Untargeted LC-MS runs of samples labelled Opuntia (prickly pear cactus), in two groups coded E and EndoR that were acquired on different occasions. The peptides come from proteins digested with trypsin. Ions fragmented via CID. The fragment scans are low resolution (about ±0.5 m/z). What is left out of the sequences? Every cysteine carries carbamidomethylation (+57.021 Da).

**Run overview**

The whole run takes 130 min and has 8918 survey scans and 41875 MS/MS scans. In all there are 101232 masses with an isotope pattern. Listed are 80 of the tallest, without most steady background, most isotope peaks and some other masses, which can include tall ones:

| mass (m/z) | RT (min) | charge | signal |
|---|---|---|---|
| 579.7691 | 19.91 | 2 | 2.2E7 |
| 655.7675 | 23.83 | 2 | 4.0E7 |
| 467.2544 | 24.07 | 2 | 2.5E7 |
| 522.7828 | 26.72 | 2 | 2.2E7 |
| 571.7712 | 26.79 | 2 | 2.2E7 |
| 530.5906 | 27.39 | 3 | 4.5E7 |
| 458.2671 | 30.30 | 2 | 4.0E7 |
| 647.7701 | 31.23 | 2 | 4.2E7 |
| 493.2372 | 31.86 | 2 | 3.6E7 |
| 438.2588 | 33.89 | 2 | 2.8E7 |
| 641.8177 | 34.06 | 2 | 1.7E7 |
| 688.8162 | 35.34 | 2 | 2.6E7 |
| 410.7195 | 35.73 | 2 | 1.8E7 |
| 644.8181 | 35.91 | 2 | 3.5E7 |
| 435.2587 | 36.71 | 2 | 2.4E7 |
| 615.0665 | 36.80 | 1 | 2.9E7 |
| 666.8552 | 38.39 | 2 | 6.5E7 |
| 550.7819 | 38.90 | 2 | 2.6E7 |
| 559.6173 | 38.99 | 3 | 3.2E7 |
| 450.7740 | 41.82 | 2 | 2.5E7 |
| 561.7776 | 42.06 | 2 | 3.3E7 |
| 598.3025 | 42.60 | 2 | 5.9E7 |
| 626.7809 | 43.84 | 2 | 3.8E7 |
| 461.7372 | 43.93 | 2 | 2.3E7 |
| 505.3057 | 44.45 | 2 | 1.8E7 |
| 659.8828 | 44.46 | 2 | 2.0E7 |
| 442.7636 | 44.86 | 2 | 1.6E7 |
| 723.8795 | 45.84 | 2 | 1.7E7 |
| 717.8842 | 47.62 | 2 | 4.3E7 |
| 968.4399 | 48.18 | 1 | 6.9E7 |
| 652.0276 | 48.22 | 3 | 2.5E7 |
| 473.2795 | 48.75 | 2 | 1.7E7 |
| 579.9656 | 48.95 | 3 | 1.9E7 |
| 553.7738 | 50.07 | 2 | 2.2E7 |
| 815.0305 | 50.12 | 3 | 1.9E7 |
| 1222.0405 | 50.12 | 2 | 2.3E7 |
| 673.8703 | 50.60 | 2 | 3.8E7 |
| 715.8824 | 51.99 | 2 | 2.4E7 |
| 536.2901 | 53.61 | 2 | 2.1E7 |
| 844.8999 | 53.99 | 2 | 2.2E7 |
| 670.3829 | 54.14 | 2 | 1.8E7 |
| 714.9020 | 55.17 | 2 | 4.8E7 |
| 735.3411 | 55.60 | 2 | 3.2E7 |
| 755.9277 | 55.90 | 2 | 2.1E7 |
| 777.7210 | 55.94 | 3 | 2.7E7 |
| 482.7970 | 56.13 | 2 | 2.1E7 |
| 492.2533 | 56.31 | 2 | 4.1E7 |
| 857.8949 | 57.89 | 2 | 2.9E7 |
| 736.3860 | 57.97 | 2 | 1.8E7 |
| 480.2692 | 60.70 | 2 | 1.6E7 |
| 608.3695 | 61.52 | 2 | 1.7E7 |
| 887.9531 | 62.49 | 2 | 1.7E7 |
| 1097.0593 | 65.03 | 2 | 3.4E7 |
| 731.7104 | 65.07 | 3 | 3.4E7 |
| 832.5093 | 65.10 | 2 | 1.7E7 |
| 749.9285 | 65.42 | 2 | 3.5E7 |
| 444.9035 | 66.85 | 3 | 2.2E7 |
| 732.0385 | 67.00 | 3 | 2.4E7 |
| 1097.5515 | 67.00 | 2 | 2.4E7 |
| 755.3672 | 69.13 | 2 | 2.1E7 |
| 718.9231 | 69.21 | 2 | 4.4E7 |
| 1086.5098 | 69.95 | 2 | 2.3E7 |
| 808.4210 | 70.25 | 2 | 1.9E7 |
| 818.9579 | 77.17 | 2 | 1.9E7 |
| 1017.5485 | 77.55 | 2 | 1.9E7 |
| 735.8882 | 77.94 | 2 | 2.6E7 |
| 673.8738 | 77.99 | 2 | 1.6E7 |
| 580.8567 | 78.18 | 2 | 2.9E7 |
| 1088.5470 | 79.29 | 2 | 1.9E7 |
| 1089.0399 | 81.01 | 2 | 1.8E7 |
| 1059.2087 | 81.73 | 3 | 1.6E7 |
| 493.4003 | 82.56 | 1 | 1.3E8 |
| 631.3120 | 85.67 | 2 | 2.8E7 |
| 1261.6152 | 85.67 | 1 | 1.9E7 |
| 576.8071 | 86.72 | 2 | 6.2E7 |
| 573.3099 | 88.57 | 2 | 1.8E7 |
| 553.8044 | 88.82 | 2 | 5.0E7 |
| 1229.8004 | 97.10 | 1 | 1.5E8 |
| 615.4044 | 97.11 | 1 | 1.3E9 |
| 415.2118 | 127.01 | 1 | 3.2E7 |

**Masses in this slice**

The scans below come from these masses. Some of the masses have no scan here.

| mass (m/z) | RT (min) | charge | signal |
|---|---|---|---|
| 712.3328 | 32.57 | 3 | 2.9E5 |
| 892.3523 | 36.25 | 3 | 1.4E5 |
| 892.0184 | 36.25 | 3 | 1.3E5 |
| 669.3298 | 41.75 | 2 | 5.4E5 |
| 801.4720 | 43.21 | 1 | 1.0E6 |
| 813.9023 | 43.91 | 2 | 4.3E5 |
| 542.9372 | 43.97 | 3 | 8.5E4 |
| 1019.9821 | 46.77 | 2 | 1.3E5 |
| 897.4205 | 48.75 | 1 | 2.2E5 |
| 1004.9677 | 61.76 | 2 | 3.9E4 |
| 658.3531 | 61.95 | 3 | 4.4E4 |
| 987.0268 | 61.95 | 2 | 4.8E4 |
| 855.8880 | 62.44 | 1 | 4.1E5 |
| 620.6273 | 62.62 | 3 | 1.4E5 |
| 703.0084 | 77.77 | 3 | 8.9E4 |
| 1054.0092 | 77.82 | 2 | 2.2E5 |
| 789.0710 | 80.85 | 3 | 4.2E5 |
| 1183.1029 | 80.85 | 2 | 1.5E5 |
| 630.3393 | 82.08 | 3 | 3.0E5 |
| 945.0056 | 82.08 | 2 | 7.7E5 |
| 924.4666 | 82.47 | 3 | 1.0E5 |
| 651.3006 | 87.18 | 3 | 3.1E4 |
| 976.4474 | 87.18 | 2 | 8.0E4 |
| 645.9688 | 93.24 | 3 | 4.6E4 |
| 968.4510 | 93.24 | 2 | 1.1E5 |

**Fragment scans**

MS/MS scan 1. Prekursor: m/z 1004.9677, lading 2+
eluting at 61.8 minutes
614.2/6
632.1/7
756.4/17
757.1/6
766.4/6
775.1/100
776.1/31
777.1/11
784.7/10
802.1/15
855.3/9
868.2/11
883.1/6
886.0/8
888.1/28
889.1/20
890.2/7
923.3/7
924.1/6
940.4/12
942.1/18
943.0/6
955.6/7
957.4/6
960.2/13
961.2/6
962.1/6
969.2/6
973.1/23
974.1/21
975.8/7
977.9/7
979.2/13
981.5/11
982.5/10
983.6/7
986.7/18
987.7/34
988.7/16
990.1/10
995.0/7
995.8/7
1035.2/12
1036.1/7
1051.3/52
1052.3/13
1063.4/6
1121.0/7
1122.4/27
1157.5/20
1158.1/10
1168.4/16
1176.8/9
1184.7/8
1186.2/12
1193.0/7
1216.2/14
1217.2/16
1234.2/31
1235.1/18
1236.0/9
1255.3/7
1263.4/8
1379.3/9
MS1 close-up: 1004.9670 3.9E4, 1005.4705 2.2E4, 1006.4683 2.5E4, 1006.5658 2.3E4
Interpretation: CILADGDASAFLPGETESR (prob. 0.90)
Annotated peaks:
ion	m/z
y7-H2O	757.1
y7	775.1
y7 isotope	776.1
y17 2+	868.2
y8	888.1
y8 isotope	889.1
precursor-H2O 2+	995.8
y9	1035.2
y9 isotope	1036.1
b12-H2O	1216.2
b12	1234.2
b12 isotope	1235.1
y13	1379.3

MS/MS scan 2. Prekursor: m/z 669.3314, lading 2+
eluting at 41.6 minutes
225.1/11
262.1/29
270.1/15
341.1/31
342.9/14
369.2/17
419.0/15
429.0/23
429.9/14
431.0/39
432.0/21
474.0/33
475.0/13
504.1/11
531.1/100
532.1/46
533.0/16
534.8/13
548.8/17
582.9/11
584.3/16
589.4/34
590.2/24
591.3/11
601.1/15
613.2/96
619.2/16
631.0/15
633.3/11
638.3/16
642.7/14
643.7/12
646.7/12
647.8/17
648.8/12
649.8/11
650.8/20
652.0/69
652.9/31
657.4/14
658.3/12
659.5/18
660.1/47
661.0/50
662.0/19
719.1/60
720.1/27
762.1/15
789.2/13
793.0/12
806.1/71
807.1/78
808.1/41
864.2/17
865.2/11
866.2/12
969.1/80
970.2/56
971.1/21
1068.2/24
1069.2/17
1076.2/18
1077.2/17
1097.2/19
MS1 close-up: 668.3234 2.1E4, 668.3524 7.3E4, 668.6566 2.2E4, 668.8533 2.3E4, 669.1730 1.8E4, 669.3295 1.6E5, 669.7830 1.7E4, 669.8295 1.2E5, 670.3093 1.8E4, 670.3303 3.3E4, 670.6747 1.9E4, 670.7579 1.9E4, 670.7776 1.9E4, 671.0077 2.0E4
Interpretation: IGVVYSGMGPDSR (prob. 0.99)
Annotated peaks:
ion	m/z
y2	262.1
b3	270.1
a4	341.1
b4	369.2
y4	474.0
y4 isotope	475.0
a5	504.1
y5	531.1
y10 2+	534.8
y11 2+	584.3
b6-H2O	601.1
y12 2+	613.2
b6	619.2
precursor-H2O 2+	660.1
precursor-NH3 2+	661.0
y7	719.1
y7 isotope	720.1
b8-H2O or y8-NH3	789.2
y8	806.1
b8	807.1
b8 isotope	808.1
b9	864.2
b9 isotope	865.2
y9	969.1
y9 isotope	970.2
y10	1068.2
y10 isotope	1069.2
b11	1076.2

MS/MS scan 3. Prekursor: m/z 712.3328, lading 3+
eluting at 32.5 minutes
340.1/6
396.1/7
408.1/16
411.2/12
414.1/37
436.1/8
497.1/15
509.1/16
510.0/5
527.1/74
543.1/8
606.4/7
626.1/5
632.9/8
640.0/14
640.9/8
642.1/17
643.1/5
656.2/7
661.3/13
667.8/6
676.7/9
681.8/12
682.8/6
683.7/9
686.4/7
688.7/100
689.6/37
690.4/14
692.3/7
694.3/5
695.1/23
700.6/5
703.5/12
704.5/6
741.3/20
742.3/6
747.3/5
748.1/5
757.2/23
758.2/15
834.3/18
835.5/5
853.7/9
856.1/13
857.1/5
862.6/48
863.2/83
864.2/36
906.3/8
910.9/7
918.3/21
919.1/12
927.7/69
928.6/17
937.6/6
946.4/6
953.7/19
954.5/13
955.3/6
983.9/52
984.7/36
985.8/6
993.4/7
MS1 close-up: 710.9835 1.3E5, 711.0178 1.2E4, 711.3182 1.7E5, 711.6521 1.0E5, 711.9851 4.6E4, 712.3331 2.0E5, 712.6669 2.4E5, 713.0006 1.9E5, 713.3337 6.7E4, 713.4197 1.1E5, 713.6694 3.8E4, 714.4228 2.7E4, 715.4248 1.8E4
Interpretation: APLEGGECGAAEHVDVGNQPK (prob. 0.99)
Annotated peaks:
ion	m/z
b4	411.2
y5	543.1
y12 2+	632.9
y13 2+	661.3
y20 3+	688.7
y14 2+	741.3
b15 2+	747.3
y7	757.2
y16 2+	834.3
y17 2+	863.2
y18 2+	927.7
b19 2+	946.4
y19 2+	983.9
y9	993.4

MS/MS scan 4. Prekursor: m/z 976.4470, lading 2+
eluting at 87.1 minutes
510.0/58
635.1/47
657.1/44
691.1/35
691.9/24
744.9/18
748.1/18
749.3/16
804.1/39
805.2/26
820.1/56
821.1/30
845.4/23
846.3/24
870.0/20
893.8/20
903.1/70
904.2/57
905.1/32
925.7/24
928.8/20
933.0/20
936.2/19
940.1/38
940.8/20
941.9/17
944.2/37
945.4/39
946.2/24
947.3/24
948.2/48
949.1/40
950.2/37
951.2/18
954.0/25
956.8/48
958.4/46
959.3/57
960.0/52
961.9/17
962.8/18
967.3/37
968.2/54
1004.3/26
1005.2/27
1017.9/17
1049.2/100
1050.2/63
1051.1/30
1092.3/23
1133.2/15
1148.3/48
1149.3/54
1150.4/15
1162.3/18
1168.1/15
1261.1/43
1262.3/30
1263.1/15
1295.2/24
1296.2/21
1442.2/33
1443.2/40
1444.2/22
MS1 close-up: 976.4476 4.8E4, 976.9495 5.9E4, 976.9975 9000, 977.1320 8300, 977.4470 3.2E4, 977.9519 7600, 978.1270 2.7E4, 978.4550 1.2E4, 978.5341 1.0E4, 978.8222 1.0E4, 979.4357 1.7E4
Interpretation: DVMDMVLVTQYFDTM[+15.9949]K (prob. 0.90)
Annotated peaks:
ion	m/z
y4	510.0
y5	657.1
b6	691.1
b7	804.1
b7 isotope	805.2
y6	820.1
y6 isotope	821.1
b8	903.1
y7	948.2
precursor-H2O 2+	967.3
b9	1004.3
y8	1049.2
y8 isotope	1050.2
y9	1148.3

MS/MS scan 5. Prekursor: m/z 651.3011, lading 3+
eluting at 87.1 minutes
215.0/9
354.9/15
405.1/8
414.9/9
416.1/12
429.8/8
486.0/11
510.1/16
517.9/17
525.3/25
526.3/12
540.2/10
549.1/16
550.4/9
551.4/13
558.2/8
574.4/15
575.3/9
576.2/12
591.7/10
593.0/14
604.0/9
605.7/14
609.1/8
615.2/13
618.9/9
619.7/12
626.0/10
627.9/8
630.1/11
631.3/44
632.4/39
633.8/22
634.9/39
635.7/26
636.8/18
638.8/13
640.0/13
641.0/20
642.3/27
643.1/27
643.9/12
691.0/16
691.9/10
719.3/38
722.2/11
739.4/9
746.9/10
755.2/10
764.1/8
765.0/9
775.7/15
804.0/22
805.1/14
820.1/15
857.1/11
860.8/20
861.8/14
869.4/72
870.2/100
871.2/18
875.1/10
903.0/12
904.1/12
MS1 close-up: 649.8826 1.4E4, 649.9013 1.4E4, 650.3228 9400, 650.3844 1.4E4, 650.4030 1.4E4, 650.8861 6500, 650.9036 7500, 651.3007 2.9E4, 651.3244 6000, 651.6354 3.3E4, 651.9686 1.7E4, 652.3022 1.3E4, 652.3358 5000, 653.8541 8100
Same neutral mass as scan 4, in a different charge state and at about the same time. Shared peaks include that scan's b6, y4 and y6.
Interpretation: DVMDMVLVTQYFDTM[+15.9949]K (prob. 0.90)
Annotated peaks:
ion	m/z
y4	510.1
y8 2+	525.3
y10 2+	631.3
b6	691.0
b7 or y13 2+	804.0
y6	820.1
y14 2+	869.4

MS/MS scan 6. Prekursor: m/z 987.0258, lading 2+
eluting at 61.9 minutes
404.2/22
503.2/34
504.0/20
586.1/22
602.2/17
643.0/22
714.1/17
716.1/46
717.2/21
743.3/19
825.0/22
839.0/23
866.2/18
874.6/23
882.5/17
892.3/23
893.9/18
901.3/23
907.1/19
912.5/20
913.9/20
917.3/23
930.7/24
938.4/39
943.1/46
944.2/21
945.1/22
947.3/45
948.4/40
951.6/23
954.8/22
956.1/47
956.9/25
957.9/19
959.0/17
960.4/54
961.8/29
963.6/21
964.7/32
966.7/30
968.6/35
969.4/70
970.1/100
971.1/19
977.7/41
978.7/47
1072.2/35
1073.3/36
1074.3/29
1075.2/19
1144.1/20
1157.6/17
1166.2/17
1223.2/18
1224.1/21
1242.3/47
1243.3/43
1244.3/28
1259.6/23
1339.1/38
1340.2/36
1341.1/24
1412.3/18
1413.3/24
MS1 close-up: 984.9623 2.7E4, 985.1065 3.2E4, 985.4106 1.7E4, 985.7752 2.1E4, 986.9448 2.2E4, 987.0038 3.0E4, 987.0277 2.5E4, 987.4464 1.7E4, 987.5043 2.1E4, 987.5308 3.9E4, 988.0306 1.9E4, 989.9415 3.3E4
Interpretation: APYTQGLGLENINVVTQR (prob. 0.99)
Annotated peaks:
ion	m/z
y3	404.2
y4	503.2
y5	602.2
b7-NH3	714.1
y6	716.1
y6 isotope	717.2
b9	901.3
y8	943.1
y8 isotope	944.2
precursor-H2O 2+	977.7
y9	1072.2
b11	1144.1
y11	1242.3
y11 isotope	1243.3

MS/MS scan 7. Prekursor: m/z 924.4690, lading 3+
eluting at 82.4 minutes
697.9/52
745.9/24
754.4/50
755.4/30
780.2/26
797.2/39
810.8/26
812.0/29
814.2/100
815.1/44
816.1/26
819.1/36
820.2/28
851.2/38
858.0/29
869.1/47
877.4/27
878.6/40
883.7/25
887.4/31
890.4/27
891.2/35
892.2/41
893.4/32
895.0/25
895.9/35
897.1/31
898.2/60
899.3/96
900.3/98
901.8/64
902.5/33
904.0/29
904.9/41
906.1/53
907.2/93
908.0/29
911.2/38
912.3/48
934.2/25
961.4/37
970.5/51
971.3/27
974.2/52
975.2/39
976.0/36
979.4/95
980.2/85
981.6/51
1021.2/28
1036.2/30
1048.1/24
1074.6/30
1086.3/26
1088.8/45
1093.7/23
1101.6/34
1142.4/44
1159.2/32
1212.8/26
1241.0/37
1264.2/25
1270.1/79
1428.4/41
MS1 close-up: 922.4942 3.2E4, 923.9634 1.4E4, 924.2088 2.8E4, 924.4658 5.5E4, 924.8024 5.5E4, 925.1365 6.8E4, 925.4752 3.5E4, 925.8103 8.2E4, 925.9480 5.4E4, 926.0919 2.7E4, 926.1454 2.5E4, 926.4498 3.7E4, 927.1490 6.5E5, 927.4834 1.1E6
Interpretation: VAGDNIMICPPLIISENETDELISK (prob. 0.90)
Annotated peaks:
ion	m/z
b13 2+	697.9
b14 2+	754.4
y15 2+	851.2
y17 2+	979.4
y18 2+	1036.2
y19 2+	1101.6
b23 2+	1270.1

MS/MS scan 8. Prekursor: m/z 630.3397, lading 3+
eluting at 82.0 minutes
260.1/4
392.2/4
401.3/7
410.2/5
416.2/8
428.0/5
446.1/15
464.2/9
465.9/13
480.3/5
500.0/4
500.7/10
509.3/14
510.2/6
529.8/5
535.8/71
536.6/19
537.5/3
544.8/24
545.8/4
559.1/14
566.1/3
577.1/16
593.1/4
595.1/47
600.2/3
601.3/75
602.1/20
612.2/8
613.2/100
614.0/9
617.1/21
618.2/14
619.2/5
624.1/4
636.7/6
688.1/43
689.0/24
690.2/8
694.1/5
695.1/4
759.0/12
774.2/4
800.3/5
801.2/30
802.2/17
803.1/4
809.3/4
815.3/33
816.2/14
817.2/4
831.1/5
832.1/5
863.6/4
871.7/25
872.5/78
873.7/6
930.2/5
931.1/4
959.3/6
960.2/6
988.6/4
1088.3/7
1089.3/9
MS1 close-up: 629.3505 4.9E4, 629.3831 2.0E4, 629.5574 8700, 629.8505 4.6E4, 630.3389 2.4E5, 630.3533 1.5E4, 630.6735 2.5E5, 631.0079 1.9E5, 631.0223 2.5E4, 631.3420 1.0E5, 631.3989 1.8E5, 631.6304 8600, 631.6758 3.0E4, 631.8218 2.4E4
Interpretation: NPLNYTQVSALADEILK (prob. 0.99)
Annotated peaks:
ion	m/z
y2	260.1
b7 2+	416.2
b8 2+	465.9
y9 2+	480.3
b9 2+	509.3
y10 2+	529.8
b10-H2O 2+	535.8
b10 2+	544.8
b11 2+	601.3
y5	617.1
b12 2+	636.7
y6	688.1
y6 isotope	689.0
b13 2+	694.1
b14 2+	759.0
y7	801.2
y7 isotope	802.2
b15 2+	815.3
b7	831.1
b16 2+	871.7
b8	930.2
y9	959.3
b10	1088.3

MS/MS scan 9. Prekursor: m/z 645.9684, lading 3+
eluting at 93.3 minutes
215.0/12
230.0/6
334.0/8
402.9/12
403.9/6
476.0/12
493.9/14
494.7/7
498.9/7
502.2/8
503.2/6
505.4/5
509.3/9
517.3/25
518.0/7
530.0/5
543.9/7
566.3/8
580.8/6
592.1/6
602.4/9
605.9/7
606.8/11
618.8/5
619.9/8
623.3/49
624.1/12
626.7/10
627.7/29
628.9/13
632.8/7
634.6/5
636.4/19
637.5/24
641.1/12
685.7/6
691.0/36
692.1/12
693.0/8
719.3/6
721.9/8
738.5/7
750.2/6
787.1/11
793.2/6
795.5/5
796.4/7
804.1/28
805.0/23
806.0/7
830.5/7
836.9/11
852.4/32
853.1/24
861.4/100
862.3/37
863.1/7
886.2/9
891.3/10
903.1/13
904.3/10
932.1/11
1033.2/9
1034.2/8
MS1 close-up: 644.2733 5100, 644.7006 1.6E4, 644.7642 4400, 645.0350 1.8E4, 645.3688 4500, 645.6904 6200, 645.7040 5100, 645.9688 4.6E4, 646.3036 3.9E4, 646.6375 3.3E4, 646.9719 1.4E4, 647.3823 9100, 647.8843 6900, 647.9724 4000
Relative to scan 4, this peptide measures about 16.00 Da lighter. The peaks in common include that scan's b6 and b8. Moved by the same mass: scan 4's y4 to 493.9, y5 to 641.1, y7 to 932.1, y8 to 1033.2.
Interpretation: DVMDMVLVTQYFDTMK (prob. 0.99)
Annotated peaks:
ion	m/z
y4-H2O	476.0
y4	493.9
y8 2+	517.3
y10 2+	623.3
y5-NH3	624.1
y5	641.1
b6	691.0
b6 isotope	692.1
y6 or b7	804.1
y14 2+	861.4
b15-H2O 2+	886.2
b8	903.1
y7	932.1
y8	1033.2
y8 isotope	1034.2

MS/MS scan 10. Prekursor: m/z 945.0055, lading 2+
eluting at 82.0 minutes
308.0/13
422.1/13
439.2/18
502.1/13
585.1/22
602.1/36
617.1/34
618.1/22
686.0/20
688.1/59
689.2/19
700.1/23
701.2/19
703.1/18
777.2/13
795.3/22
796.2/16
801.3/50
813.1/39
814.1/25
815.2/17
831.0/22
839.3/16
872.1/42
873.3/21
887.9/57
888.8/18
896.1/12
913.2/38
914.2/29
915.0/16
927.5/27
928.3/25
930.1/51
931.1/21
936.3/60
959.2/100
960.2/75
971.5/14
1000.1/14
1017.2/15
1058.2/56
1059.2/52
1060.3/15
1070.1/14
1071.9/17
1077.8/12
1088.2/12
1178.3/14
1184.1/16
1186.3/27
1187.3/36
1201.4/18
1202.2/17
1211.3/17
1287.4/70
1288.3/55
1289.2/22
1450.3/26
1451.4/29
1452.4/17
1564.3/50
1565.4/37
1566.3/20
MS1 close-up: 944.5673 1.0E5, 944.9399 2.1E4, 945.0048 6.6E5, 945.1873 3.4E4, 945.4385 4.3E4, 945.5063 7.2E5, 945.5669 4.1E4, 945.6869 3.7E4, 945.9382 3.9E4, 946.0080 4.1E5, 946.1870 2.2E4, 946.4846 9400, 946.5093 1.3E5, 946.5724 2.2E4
The same neutral mass as scan 8, at another charge and at about the same time. Recurring here: that scan's b7, b8, b10, y5, y6, y7 and y9.
Interpretation: NPLNYTQVSALADEILK (prob. 0.99)
Annotated peaks:
ion	m/z
b3-NH3	308.0
y4	502.1
b5-NH3	585.1
b5	602.1
y5	617.1
b6-NH3	686.0
y6	688.1
y6 isotope	689.2
b6	703.1
y7	801.3
b7-H2O	813.1
b7	831.0
y15 2+	839.3
y8	872.1
y8 isotope	873.3
y16 2+	887.9
b8	930.1
b8 isotope	931.1
y9	959.2
y9 isotope	960.2
b9-NH3	1000.1
b9	1017.2
y10	1058.2
b10-H2O	1070.1
b10	1088.2
y11	1186.3
b11	1201.4
y12	1287.4
y12 isotope	1288.3
y13	1450.3
y14	1564.3
y14 isotope	1565.4

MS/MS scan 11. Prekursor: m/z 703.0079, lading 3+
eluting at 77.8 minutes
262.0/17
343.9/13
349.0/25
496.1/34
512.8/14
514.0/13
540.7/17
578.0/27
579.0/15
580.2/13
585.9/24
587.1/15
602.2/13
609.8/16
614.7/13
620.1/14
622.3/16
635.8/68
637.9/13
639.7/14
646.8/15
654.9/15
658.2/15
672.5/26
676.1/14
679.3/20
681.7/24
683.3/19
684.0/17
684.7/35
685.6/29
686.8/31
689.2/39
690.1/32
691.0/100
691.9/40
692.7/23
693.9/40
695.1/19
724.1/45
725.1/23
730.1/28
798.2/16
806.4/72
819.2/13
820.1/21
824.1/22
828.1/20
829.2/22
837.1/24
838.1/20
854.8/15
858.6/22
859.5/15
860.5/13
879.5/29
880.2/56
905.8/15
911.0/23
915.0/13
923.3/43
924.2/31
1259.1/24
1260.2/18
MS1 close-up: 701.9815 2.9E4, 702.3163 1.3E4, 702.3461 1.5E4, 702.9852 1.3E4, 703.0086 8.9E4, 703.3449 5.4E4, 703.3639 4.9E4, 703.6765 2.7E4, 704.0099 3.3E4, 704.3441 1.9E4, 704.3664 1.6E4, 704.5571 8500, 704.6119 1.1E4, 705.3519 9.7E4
Interpretation: AAVQGSSEPEAGWLDLFSSR (prob. 0.90)
Annotated peaks:
ion	m/z
y2	262.0
y3	349.0
y4	496.1
y9 2+	540.7
b13 2+	635.8
b14-H2O 2+	683.3
y12 2+	689.2
y6	724.1
y6 isotope	725.1
b8	730.1
b16 2+	806.4
y7	837.1
b17 2+	880.2
b18 2+	923.3

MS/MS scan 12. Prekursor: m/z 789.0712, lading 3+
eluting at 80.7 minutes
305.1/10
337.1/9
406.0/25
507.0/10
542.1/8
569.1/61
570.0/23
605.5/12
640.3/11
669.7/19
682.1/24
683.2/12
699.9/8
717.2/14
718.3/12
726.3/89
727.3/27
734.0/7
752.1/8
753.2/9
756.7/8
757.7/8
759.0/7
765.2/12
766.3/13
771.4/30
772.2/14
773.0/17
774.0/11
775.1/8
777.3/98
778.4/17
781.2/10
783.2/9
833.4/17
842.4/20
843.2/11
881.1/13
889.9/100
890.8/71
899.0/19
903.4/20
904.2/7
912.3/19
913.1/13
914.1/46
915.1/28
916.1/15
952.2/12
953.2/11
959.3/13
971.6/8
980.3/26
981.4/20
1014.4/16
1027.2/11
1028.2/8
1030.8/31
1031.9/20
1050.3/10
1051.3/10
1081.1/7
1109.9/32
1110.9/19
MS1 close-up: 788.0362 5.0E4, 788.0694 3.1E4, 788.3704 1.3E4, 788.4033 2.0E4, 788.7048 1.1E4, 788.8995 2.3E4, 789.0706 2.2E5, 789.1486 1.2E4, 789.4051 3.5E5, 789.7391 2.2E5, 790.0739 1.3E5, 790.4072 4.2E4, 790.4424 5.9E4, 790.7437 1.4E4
Interpretation: QPQSTPLTVEEQIMTIYTGTK (prob. 0.99)
Annotated peaks:
ion	m/z
y3	305.1
b3-NH3	337.1
y4	406.0
b5	542.1
y5	569.1
y5 isotope	570.0
b12 2+	669.7
y6	682.1
y6 isotope	683.2
b13 2+	726.3
b7-H2O	734.0
b7	752.1
y13 2+	756.7
y7-H2O	765.2
y7	783.2
b15-H2O 2+	833.4
b15 2+	842.4
b16-H2O 2+	889.9
b16 2+	899.0
y16 2+	912.3
y8	914.1
y8 isotope	915.1
b9	952.2
b17-H2O 2+	971.6
b17 2+	980.3
y9	1027.2
y9 isotope	1028.2
b18 2+	1030.8
b20 2+	1109.9

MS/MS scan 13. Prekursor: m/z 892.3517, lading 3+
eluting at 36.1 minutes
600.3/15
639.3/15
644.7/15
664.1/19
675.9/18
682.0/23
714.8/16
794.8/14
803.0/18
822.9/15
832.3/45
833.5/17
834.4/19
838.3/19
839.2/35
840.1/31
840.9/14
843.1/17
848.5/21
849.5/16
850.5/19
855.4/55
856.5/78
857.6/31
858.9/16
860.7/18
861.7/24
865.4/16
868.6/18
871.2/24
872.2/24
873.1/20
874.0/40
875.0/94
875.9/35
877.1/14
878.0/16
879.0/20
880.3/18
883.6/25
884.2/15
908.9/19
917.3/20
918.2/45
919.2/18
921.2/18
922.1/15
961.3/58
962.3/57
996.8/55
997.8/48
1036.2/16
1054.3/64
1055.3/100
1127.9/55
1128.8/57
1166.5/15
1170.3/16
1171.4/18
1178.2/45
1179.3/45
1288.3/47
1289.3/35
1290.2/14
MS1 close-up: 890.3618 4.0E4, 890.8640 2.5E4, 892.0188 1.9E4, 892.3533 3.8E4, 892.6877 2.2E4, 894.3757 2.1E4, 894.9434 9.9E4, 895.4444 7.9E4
Interpretation: TGCTFDASGN[+0.9840]GHCNTGDCGGVLQCK picked at isotope +1 (prob. 0.50); or TGCTFDASGNGHCN[+0.9840]TGDCGGVLQCK picked at isotope +1 (prob. 0.15)
Annotated peaks, assuming the first:
ion	m/z
y15 2+	832.3
y17 2+	918.2
y8	921.2
y18 2+	961.3
y19 2+	996.8
y20 2+	1054.3
y21 2+	1127.9
y22 2+	1178.2

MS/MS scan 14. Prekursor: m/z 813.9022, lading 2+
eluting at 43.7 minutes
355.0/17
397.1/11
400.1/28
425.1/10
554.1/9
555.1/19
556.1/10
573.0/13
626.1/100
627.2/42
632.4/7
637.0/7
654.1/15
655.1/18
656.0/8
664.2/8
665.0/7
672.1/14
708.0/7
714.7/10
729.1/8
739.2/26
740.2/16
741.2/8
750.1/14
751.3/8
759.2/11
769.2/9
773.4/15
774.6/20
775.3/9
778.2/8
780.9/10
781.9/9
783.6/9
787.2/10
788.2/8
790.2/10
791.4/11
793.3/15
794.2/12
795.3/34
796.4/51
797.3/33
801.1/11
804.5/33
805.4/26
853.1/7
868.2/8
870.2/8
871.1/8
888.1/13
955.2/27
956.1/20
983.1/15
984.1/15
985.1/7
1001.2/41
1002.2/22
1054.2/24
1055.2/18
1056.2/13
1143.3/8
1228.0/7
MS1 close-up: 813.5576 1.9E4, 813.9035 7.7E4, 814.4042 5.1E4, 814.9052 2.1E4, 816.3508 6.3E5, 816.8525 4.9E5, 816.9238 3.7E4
Interpretation: EETNVVSELPEPQR (prob. 0.90)
Annotated peaks:
ion	m/z
y3	400.1
b5-H2O	555.1
b5	573.0
y5	626.1
y5 isotope	627.2
b6-H2O	654.1
b6-NH3	655.1
b6-NH3 isotope	656.0
b6	672.1
y6	739.2
y6 isotope	740.2
b7	759.2
precursor-H2O 2+	804.5
y7	868.2
b8-H2O	870.2
b8	888.1
y8	955.2
y8 isotope	956.1
b9	1001.2
b9 isotope	1002.2
y9	1054.2
y9 isotope	1055.2

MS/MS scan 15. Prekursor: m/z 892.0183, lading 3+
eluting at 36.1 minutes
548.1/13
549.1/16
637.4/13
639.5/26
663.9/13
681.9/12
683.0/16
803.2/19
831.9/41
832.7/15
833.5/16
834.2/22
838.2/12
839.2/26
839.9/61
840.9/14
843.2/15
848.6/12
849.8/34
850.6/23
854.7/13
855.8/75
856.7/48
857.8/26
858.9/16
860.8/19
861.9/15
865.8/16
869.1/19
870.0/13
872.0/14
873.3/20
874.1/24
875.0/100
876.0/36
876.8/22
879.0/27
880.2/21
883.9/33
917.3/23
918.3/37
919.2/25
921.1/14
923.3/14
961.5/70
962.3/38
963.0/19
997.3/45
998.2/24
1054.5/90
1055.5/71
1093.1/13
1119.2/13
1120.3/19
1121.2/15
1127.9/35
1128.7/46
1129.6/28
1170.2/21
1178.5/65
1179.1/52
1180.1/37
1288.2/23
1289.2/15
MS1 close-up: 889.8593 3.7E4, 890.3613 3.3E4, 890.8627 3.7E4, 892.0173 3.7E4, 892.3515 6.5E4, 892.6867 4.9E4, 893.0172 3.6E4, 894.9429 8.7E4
Interpretation: TGCTFDASGN[+0.9840]GHCNTGDCGGVLQCK (prob. 0.95)
Annotated peaks:
ion	m/z
y14 2+	803.2
y15 2+	831.9
y17 2+	918.3
y18 2+	961.5
y19 2+	997.3
y20 2+	1054.5
y21 2+	1127.9
y22 2+	1178.5

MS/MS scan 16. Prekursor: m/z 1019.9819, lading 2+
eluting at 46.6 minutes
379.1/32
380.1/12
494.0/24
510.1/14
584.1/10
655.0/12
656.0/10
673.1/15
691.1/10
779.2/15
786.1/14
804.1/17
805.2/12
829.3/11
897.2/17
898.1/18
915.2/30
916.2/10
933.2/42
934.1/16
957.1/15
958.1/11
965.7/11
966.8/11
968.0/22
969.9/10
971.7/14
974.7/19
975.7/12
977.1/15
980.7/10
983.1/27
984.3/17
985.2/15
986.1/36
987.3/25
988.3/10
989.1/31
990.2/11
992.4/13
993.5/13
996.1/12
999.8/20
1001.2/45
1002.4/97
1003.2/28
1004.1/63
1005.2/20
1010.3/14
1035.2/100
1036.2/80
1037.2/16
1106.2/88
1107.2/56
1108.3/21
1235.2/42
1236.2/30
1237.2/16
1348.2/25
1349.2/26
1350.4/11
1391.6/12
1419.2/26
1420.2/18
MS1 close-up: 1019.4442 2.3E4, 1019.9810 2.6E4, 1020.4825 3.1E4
Interpretation: SDSTTGAALEAPNTGGVSEFK (prob. 0.90)
Annotated peaks:
ion	m/z
y4	510.1
b8-H2O	673.1
b8	691.1
b9-H2O	786.1
b9	804.1
b10-H2O	915.2
b10-H2O isotope	916.2
b10	933.2
b10 isotope	934.1
b11-H2O	986.1
b11	1004.1
b11 isotope	1005.2
y10	1035.2
y10 isotope	1036.2
y11	1106.2
y11 isotope	1107.2
y12	1235.2
y12 isotope	1236.2
y13	1348.2

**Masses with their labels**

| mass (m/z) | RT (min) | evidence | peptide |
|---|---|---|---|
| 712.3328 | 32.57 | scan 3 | APLEGGECGAAEHVDVGNQPK |
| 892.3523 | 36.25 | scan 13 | TGCTFDASGN[+0.9840]GHCNTGDCGGVLQCK picked at isotope +1 (uncertain) |
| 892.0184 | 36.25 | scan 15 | TGCTFDASGN[+0.9840]GHCNTGDCGGVLQCK |
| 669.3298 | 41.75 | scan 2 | IGVVYSGMGPDSR |
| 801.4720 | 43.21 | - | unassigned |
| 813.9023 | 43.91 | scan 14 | EETNVVSELPEPQR |
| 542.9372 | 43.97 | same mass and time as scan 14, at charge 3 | EETNVVSELPEPQR |
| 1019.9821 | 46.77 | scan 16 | SDSTTGAALEAPNTGGVSEFK |
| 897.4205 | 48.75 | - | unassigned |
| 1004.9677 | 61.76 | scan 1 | CILADGDASAFLPGETESR |
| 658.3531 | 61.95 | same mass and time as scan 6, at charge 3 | APYTQGLGLENINVVTQR |
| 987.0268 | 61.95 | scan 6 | APYTQGLGLENINVVTQR |
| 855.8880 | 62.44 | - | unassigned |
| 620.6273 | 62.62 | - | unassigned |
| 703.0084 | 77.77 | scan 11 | AAVQGSSEPEAGWLDLFSSR |
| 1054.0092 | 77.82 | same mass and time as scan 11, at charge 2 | AAVQGSSEPEAGWLDLFSSR |
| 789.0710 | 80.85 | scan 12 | QPQSTPLTVEEQIMTIYTGTK |
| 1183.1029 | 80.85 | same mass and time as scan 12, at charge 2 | QPQSTPLTVEEQIMTIYTGTK |
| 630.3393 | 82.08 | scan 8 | NPLNYTQVSALADEILK |
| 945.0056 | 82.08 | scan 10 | NPLNYTQVSALADEILK |
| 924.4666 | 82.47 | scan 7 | VAGDNIMICPPLIISENETDELISK |
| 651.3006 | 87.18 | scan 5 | DVMDMVLVTQYFDTM[+15.9949]K |
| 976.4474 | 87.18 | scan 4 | DVMDMVLVTQYFDTM[+15.9949]K |
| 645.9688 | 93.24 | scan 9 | DVMDMVLVTQYFDTMK |
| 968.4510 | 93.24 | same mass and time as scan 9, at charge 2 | DVMDMVLVTQYFDTMK |